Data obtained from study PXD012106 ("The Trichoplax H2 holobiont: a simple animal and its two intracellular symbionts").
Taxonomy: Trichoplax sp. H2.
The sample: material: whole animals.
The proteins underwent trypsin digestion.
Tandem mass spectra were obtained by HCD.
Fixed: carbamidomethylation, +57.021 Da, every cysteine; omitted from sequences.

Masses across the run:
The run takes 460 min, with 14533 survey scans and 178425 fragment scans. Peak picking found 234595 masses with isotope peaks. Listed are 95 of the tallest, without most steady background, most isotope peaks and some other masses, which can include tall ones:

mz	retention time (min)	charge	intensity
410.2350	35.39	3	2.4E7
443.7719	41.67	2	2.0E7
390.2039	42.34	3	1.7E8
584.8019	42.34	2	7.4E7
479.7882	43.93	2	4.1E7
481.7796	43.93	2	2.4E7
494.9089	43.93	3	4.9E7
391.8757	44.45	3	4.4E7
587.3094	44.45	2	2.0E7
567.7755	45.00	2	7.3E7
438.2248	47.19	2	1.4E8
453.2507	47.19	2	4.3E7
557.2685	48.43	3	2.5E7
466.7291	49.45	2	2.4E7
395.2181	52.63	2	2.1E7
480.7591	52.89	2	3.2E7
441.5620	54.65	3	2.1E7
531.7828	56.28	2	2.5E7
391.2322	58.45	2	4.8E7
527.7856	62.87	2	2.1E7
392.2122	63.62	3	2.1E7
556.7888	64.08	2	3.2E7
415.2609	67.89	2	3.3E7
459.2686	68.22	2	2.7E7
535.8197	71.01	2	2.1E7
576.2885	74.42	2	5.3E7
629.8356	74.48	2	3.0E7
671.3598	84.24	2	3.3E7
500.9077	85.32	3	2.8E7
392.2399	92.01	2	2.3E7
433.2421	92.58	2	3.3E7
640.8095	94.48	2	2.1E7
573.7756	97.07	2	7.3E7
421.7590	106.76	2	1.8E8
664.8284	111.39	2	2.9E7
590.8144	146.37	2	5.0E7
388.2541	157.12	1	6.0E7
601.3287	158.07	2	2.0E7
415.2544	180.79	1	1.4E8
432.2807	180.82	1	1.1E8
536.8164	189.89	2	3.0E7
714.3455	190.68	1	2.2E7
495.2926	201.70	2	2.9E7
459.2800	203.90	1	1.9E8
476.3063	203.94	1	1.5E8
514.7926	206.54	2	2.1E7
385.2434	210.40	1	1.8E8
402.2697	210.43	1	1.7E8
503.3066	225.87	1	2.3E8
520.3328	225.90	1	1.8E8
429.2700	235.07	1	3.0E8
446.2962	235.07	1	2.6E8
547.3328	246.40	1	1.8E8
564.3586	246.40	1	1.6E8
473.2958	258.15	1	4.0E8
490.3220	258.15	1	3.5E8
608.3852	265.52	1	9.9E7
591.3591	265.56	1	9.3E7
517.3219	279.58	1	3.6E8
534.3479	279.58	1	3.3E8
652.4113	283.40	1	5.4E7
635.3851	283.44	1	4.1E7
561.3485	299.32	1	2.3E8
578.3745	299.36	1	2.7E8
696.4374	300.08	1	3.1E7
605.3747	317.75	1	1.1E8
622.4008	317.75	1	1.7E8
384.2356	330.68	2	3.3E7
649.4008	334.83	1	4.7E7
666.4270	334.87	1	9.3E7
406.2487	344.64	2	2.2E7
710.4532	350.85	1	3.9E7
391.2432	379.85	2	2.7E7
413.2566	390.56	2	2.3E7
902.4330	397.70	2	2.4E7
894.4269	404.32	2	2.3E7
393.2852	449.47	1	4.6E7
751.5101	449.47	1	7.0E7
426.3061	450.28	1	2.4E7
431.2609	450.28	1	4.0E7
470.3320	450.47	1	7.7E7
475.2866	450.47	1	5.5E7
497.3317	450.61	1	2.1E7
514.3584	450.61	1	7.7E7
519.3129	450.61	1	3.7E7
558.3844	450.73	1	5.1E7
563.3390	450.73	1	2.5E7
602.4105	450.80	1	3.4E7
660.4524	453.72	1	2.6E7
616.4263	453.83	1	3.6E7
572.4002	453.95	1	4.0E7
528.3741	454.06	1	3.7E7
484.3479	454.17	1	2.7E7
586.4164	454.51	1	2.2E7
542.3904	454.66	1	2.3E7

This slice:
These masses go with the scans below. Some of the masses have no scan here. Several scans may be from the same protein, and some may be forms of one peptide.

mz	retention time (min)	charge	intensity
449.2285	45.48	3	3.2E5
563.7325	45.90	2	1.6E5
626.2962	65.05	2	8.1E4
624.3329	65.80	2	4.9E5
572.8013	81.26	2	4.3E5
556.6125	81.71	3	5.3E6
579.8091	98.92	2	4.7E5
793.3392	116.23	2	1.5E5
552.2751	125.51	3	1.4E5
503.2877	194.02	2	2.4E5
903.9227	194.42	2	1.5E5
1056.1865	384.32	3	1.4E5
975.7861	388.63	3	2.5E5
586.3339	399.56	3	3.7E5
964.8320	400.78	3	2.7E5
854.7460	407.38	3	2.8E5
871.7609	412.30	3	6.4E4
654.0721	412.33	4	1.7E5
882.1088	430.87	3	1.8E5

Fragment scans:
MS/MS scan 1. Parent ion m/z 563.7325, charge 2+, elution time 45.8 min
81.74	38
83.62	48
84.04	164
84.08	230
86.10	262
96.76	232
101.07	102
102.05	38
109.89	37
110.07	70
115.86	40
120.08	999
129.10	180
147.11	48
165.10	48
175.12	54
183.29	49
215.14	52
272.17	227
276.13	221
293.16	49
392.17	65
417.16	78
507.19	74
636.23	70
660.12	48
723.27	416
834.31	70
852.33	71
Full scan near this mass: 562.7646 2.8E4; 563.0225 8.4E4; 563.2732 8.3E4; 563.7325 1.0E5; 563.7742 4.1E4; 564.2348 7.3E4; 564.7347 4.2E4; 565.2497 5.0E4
First choice: AGFQSEDCGR (99%)
Explained peaks:
84.04 Imm-E-H2O
101.07 a2
102.05 Imm-E
120.08 Imm-F
175.12 y1
276.13 b3
392.17 y3
417.16 y7-H2O 2+
507.19 y4
636.23 y5
723.27 y6
834.31 y7-NH3

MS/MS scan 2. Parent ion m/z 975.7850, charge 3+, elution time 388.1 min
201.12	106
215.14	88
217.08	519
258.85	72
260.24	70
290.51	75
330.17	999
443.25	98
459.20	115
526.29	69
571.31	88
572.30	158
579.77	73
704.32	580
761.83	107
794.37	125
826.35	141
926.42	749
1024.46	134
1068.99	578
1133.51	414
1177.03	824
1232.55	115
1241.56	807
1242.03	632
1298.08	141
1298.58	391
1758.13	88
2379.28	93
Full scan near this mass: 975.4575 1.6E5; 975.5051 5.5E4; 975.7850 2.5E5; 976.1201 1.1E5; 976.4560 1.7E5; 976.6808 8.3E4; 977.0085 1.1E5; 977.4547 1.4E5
First choice: TDLLESEWVSLEDCCTNRDELLAR at M+1 (90%)
Explained peaks:
201.12 int SL
217.08 b2
330.17 b3
443.25 b4
704.32 y11 2+
761.83 y12 2+
826.35 y13 2+
926.42 y15 2+
1068.99 y17 2+
1133.51 y18 2+
1177.03 y19 2+
1232.55 y20-H2O 2+
1241.56 y20 2+
1298.08 y21 2+
1298.58 y21 2+ isotope

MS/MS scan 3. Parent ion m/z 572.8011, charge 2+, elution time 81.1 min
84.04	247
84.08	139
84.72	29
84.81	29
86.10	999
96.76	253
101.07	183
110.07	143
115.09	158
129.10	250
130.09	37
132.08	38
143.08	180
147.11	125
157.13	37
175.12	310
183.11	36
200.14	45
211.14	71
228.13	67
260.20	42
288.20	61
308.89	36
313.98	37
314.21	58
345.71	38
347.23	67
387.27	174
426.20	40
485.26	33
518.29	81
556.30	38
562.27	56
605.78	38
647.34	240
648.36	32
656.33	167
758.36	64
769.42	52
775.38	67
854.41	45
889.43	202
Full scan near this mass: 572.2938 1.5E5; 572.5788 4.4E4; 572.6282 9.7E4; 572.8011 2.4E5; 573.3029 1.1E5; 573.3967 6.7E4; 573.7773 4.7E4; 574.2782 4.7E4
First choice: AALNQETELR (99%)
Explained peaks:
84.04 Imm-E-H2O
86.10 Imm-L/I
101.07 Imm-Q
115.09 a2
143.08 b2
175.12 y1
200.14 int LN-CO
228.13 int LN
288.20 y2
518.29 y4
647.34 y5
758.36 y6-NH3
775.38 y6
889.43 y7

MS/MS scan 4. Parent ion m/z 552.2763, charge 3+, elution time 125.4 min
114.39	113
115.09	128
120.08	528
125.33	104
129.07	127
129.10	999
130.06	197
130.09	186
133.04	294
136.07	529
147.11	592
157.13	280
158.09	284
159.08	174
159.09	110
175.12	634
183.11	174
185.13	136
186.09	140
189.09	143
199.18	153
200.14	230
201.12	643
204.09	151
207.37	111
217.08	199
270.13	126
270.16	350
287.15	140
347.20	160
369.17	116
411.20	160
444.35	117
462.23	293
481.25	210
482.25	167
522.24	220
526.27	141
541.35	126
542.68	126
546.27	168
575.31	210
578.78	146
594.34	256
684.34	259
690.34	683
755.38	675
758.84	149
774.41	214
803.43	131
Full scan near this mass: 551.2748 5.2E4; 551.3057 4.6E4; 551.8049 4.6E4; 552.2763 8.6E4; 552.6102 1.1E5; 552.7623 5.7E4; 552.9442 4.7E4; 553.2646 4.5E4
First choice: QWLALCQASAHQGGK (90%)
Explained peaks:
129.10 y1-H2O
130.09 y1-NH3
133.04 Imm-C(cam)
147.11 y1
159.09 Imm-W
287.15 a2
411.20 b3-NH3
481.25 b4-H2O
522.24 y10 2+
526.27 y5
546.27 p-H2O 3+
578.78 y11 2+
594.34 b5-H2O
684.34 y7
755.38 y8

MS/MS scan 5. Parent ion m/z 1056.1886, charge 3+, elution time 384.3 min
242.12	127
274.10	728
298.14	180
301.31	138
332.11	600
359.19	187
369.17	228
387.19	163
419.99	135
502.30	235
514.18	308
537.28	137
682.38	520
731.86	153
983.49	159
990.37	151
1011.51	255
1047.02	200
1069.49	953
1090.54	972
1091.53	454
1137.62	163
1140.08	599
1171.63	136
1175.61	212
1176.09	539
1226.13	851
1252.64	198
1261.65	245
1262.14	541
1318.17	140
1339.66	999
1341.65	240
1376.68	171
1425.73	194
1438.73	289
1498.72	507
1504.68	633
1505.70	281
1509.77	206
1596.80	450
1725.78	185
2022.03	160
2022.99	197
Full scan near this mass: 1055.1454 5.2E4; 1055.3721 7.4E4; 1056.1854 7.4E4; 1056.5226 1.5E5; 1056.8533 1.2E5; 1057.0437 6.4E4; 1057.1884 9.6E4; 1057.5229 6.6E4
First choice: EASEDLATAVSAPEAIIEATKPQYEEFTR (90%)
Explained peaks:
298.14 int APE
332.11 int SED
359.19 int TAVS
369.17 int APEA
514.18 b5-H2O
1011.51 y17 2+
1047.02 y18 2+
1069.49 y8
1090.54 y19 2+
1140.08 y20 2+
1175.61 y21 2+
1226.13 y22 2+
1252.64 y23-H2O 2+
1261.65 y23 2+
1318.17 y24 2+
1498.72 y12
2022.03 y17

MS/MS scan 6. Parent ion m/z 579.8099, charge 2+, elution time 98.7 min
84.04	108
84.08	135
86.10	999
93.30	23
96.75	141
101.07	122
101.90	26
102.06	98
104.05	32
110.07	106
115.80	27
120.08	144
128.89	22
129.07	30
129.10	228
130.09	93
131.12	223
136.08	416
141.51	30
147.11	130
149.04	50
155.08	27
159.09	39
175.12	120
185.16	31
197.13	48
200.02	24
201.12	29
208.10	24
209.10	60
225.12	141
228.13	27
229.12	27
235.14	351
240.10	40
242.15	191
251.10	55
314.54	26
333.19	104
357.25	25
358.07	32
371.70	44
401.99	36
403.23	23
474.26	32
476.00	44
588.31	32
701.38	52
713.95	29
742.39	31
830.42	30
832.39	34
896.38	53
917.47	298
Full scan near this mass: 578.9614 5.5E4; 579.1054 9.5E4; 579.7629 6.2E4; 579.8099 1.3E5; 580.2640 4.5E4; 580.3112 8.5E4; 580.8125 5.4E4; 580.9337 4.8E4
First choice: LQSELNAVER (99%)
Explained peaks:
84.04 Imm-E-H2O
86.10 Imm-L/I
101.07 Imm-Q
102.06 Imm-E
175.12 y1
225.12 b2-NH3
242.15 b2
403.23 y3
474.26 y4
588.31 y5
701.38 y6
830.42 y7
917.47 y8

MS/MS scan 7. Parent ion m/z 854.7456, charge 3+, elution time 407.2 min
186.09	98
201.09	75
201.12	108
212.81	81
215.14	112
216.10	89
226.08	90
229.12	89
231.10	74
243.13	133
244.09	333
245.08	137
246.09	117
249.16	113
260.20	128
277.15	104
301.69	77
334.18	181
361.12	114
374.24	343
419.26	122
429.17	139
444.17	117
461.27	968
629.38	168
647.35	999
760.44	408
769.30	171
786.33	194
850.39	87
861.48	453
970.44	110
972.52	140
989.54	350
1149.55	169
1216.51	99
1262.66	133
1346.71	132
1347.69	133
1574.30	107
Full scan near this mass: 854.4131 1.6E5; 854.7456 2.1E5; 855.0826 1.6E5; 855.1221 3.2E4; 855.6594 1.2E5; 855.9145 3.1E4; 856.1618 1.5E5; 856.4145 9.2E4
First choice: NENAEEVLANMDELQTLWSNLK at M+1 (98%)
Explained peaks:
186.09 int NA
201.09 int AE
201.12 int EV-CO
215.14 int TL
216.10 a2
226.08 b2-H2O
229.12 int EV
243.13 int EL
244.09 b2
245.08 int DE
246.09 int NM
260.20 y2
361.12 int NMD
374.24 y3
429.17 b4
444.17 int ENAE
461.27 y4
647.35 y5
760.44 y6
769.30 b7-NH3
786.33 b7
861.48 y7
970.44 b9
972.52 y8-NH3
989.54 y8
1346.71 y11

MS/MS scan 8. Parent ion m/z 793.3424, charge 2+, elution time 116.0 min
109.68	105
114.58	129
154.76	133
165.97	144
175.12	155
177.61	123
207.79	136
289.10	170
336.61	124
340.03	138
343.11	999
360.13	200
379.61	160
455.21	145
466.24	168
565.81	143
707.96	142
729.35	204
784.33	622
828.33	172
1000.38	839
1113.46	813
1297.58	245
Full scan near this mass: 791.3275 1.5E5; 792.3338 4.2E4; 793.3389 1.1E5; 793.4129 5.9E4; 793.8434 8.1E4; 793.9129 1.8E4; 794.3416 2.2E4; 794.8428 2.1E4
First choice: QCAIIGDCSDYQR (99%)
Explained peaks:
175.12 y1
289.10 b2
343.11 b3-NH3
360.13 b3
455.21 b4-H2O
466.24 y3
784.33 p-H2O 2+
828.33 y6
1000.38 y8
1113.46 y9
1297.58 y11

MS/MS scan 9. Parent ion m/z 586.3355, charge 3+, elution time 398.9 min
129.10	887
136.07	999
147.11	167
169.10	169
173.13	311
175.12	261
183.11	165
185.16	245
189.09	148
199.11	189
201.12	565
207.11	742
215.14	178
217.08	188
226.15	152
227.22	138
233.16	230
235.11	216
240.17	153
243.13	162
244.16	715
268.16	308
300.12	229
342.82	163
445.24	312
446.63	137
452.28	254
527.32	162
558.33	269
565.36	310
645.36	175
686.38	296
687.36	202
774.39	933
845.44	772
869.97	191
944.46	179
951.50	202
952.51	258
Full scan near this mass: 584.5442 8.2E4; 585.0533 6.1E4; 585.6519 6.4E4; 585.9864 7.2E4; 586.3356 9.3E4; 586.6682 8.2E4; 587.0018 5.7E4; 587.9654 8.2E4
First choice: YAPAVIALLASEISNPK (99%)
Explained peaks:
129.10 y1-H2O
136.07 Imm-Y
147.11 y1
169.10 int AP
173.13 int IS-CO
183.11 int IS-H2O
189.09 int SE-CO
201.12 int IS
207.11 a2
215.14 int EI-CO
217.08 int SE
226.15 y2-H2O
235.11 b2
243.13 int EI
244.16 y2
268.16 int PAV
445.24 y4
452.28 int PAVIA
558.33 y5
565.36 int PAVIAL
686.38 b7
687.36 y6
774.39 y7
845.44 y8

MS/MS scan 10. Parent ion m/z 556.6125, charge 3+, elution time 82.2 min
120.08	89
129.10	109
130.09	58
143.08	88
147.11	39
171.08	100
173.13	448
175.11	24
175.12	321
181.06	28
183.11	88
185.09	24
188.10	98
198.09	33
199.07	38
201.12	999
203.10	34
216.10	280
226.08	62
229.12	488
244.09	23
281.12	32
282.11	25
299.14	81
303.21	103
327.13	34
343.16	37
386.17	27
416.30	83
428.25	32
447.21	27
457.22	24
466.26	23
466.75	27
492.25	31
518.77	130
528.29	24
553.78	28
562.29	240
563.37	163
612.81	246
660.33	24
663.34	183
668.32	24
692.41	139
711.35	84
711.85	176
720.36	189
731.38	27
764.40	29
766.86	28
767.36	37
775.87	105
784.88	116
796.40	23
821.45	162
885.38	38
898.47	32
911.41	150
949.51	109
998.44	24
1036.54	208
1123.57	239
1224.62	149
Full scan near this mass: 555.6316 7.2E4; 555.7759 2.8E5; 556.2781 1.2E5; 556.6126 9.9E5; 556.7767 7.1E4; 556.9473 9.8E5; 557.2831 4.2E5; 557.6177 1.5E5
First choice: VENTTSSQEEFLKR (75%)
Explained peaks:
120.08 Imm-F
175.11 int TT-CO
175.12 y1
185.09 int TT-H2O
188.10 int NT-CO
198.09 int NT-H2O
201.12 a2
203.10 int TT
216.10 int NT
226.08 int EN-H2O
229.12 b2
244.09 int EN
303.21 y2
343.16 b3
416.30 y3
466.26 y7-H2O 2+
466.75 y7-NH3 2+
518.77 y8 2+
553.78 y9-NH3 2+
562.29 y9 2+
563.37 y4
612.81 y10 2+
663.34 y11 2+
692.41 y5
711.35 y12-H2O 2+
711.85 y12-NH3 2+
720.36 y12 2+
775.87 y13-H2O 2+
784.88 y13 2+
821.45 y6
949.51 y7
1036.54 y8
1123.57 y9
1224.62 y10

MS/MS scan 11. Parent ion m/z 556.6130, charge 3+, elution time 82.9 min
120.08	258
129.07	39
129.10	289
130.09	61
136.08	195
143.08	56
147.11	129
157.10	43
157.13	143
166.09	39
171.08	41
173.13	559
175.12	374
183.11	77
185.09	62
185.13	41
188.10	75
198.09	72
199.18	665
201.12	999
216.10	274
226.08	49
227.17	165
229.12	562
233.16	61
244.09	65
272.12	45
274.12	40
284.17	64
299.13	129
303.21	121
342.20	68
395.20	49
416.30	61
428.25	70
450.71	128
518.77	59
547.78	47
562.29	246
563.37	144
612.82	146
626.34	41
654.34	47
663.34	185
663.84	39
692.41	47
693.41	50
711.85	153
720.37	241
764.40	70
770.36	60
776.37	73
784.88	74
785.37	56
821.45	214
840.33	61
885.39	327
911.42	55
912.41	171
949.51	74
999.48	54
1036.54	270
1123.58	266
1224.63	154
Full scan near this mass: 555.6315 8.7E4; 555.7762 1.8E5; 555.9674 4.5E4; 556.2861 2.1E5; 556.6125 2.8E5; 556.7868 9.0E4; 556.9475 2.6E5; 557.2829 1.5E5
First choice: VENTTSSQEEFLKR (75%)
Explained peaks:
120.08 Imm-F
175.12 y1
188.10 int NT-CO
198.09 int NT-H2O
201.12 a2
216.10 int NT
226.08 int EN-H2O
229.12 b2
244.09 int EN
303.21 y2
416.30 y3
518.77 y8 2+
562.29 y9 2+
563.37 y4
612.82 y10 2+
654.34 y11-H2O 2+
663.34 y11 2+
692.41 y5
711.85 y12-NH3 2+
720.37 y12 2+
776.37 y13-NH3 2+
784.88 y13 2+
821.45 y6
949.51 y7
1036.54 y8
1123.58 y9
1224.63 y10

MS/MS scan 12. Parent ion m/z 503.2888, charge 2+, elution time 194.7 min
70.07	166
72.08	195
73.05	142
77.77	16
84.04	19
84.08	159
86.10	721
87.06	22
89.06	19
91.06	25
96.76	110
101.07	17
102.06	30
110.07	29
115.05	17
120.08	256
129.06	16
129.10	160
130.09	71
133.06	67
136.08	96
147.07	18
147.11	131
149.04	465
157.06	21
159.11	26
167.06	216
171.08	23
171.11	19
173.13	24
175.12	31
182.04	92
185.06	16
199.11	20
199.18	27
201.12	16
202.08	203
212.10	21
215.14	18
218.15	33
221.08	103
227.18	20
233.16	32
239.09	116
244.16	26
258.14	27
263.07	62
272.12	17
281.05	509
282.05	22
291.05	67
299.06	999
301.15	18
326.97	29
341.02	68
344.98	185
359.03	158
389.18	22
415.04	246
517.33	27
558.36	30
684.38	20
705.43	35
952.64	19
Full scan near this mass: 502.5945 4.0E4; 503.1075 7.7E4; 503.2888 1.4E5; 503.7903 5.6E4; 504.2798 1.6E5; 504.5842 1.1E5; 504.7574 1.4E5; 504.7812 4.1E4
First choice: SNVFGLLQK (90%)
Explained peaks:
72.08 Imm-V
84.04 Imm-Q-NH3
84.08 Imm-K-NH3
86.10 Imm-L/I
87.06 Imm-N
101.07 Imm-Q
120.08 Imm-F
129.10 y1-H2O
130.09 y1-NH3
147.11 y1
185.06 b2-NH3
202.08 b2
258.14 y2-NH3
301.15 b3
558.36 y5
705.43 y6

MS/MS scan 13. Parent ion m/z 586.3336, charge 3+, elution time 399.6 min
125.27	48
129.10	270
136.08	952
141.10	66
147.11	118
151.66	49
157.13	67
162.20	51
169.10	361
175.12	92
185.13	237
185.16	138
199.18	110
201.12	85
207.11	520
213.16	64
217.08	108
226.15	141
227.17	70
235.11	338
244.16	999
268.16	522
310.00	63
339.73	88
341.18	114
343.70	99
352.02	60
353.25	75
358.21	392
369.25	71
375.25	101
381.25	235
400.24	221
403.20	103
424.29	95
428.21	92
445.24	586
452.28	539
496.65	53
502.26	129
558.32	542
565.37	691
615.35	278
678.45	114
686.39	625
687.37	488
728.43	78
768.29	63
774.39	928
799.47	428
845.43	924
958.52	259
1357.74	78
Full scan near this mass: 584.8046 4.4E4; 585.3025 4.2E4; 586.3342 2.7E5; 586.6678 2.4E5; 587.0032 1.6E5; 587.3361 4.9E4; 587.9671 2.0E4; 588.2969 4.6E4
Same precursor as scan 9. Shared peaks include that scan's b7, y1, y2, y4, y5, y6, y7 and y8.
First choice: YAPAVIALLASEISNPK (99%)
Explained peaks:
129.10 y1-H2O
136.08 Imm-Y
141.10 int AP-CO
147.11 y1
157.13 int IA-CO
169.10 int AP
185.13 int IA
185.16 int VI-CO
199.18 int LL-CO
201.12 int IS
207.11 a2
213.16 int VI
217.08 int SE
226.15 y2-H2O
227.17 int LL
235.11 b2
244.16 y2
268.16 int PAV
341.18 y3-NH3
358.21 y3
369.25 int ALLA
381.25 int PAVI
403.20 b4
428.21 y4-NH3
445.24 y4
452.28 int PAVIA
502.26 b5
558.32 y5
565.37 int PAVIAL
615.35 b6
686.39 b7
687.37 y6
774.39 y7
799.47 b8
845.43 y8
958.52 y9

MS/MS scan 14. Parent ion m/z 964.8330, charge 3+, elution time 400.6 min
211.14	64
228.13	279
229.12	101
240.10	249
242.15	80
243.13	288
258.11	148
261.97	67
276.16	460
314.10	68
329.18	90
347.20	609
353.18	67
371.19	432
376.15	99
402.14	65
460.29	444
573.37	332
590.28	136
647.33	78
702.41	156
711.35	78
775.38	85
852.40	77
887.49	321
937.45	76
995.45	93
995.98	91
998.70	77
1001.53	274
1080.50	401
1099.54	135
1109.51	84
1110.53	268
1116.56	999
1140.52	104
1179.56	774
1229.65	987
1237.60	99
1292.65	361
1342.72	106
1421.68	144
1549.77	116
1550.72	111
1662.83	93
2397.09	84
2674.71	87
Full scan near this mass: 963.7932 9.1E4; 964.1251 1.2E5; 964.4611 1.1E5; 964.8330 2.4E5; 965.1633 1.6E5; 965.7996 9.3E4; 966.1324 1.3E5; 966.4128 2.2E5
First choice: AIASDIDGHEAVIEQILDNGQEILATR at M+1 (98%)
Explained peaks:
229.12 int DI
240.10 int EQ-H2O
242.15 int QI
243.13 int IE
258.11 int EQ
276.16 y2
347.20 y3
353.18 int IEQ-H2O
371.19 int IEQ
460.29 y4
573.37 y5
590.28 b12 2+
702.41 y6
711.35 b14 2+
775.38 b15 2+
887.49 y8
937.45 b18-NH3 2+
1001.53 y9
1080.50 b11
1099.54 y10-NH3
1116.56 y10
1179.56 b12
1229.65 y11
1292.65 b13
1342.72 y12
1421.68 b14
1549.77 b15
1662.83 b16

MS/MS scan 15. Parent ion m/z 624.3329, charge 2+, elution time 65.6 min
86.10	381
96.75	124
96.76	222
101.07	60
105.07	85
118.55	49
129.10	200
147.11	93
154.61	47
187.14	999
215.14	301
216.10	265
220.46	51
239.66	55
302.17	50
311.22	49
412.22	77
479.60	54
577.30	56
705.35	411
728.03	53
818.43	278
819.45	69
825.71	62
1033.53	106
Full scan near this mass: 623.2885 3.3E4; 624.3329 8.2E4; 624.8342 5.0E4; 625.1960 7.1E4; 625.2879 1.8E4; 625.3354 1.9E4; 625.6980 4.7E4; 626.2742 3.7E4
First choice: TLSQIGANTNTK (99%)
Explained peaks:
86.10 Imm-L/I
101.07 Imm-Q
129.10 y1-H2O
147.11 y1
187.14 a2
215.14 b2
216.10 int SQ
302.17 b3
412.22 b4-H2O
577.30 y5
705.35 y7
818.43 y8
1033.53 y10

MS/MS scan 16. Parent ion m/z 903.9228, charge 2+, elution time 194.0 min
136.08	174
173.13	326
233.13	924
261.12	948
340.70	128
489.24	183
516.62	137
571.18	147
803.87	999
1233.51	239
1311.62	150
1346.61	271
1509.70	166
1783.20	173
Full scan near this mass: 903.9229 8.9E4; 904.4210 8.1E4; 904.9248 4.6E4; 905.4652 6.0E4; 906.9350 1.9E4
First choice: SLPYLDDENEDQQLK (90%)
Explained peaks:
136.08 Imm-Y
173.13 a2
233.13 int PY-CO
261.12 int PY
489.24 int PYLD
803.87 y13 2+
1233.51 y10
1346.61 y11
1509.70 y12

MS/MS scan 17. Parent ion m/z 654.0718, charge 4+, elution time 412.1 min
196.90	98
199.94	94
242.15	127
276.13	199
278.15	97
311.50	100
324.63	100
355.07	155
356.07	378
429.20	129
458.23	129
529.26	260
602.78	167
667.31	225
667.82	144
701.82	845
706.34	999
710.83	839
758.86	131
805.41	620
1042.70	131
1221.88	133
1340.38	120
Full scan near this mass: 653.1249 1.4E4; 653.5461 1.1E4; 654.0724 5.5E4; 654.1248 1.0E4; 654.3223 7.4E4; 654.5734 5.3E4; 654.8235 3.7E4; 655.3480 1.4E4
First choice: NEISHHEPLFESIFQVADELMK (90%)
Explained peaks:
276.13 int FQ
278.15 y2
429.20 int ADEL
458.23 y8-H2O 2+
529.26 b9 2+
602.78 b10 2+
667.31 b11 2+
701.82 b12-H2O 2+
706.34 y6
710.83 b12 2+
758.86 b13-NH3 2+
805.41 y7

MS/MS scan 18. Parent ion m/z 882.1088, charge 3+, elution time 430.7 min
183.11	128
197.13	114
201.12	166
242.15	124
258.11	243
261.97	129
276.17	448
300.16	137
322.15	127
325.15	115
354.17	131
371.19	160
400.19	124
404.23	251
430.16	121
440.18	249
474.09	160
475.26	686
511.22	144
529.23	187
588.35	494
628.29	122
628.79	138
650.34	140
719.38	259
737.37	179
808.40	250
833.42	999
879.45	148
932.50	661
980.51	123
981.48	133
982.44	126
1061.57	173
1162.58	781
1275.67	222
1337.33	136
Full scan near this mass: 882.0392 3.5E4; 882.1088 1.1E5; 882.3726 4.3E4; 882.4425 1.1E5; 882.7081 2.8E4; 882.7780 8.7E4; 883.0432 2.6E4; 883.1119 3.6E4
First choice: EVNDAVEEIQEIITEVNMLAQTR (99%)
Explained peaks:
201.12 a2
242.15 int IQ
258.11 int QE
276.17 y2
325.15 b3-H2O
371.19 int EIQ
400.19 int VNDA
404.23 y3
440.18 b4-H2O
475.26 y4
511.22 b5-H2O
529.23 b5
588.35 y5
628.29 b6
719.38 y6
833.42 y7
932.50 y8
982.44 b9-NH3
1162.58 y10
1275.67 y11

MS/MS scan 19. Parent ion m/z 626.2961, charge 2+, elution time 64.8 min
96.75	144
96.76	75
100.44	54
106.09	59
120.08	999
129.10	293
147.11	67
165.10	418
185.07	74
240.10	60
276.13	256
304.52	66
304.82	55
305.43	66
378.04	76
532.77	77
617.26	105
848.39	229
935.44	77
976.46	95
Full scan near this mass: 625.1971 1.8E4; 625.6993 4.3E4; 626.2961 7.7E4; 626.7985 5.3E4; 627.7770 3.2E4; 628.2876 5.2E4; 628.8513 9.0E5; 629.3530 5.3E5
First choice: FQQTQDELDK (85%)
Explained peaks:
120.08 Imm-F
129.10 y1-H2O
147.11 y1
276.13 b2
848.39 y7
976.46 y8

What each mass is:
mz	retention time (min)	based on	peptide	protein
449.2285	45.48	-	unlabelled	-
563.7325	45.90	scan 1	AGFQSEDCGR	Calponin-homology (CH) domain-containing protein (B3SAU1)
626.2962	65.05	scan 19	FQQTQDELDK	Calponin-homology (CH) domain-containing protein (B3SAU1)
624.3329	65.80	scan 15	TLSQIGANTNTK	Calponin-homology (CH) domain-containing protein (B3SAU1)
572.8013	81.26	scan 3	AALNQETELR	Calponin-homology (CH) domain-containing protein (B3SAU1)
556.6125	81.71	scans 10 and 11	VENTTSSQEEFLKR (uncertain)	-
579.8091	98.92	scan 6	LQSELNAVER	Calponin-homology (CH) domain-containing protein (B3SAU1)
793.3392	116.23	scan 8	QCAIIGDCSDYQR	a variant or close relative of Calponin-homology (CH) domain-containing protein (B3SAU1)
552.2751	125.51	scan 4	QWLALCQASAHQGGK	Calponin-homology (CH) domain-containing protein (B3SAU1)
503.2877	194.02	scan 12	SNVFGLLQK	Calponin-homology (CH) domain-containing protein (B3SAU1)
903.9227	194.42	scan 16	SLPYLDDENEDQQLK	Calponin-homology (CH) domain-containing protein (B3SAU1)
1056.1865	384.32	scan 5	EASEDLATAVSAPEAIIEATKPQYEEFTR	Calponin-homology (CH) domain-containing protein (B3SAU1)
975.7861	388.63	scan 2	TDLLESEWVSLEDCCTNRDELLAR at M+1	Calponin-homology (CH) domain-containing protein (B3SAU1)
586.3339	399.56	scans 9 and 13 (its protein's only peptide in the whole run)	YAPAVIALLASEISNPK	Saposin B-type domain-containing protein (B3S649) (rests on one peptide)
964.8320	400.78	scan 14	AIASDIDGHEAVIEQILDNGQEILATR at M+1	Calponin-homology (CH) domain-containing protein (B3SAU1)
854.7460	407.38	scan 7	NENAEEVLANMDELQTLWSNLK at M+1	Calponin-homology (CH) domain-containing protein (B3SAU1)
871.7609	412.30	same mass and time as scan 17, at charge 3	NEISHHEPLFESIFQVADELMK	Calponin-homology (CH) domain-containing protein (B3SAU1)
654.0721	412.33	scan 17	NEISHHEPLFESIFQVADELMK	Calponin-homology (CH) domain-containing protein (B3SAU1)
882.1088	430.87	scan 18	EVNDAVEEIQEIITEVNMLAQTR	Calponin-homology (CH) domain-containing protein (B3SAU1)

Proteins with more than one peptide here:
- Scans 1, 2, 3, 4, 5, 6, 7, 8, 12, 14, 15, 16, 17, 18 and 19: 15 peptides of Calponin-homology (CH) domain-containing protein (TRIADDRAFT_61380, B3SAU1, Trichoplax adhaerens) or of its close relatives.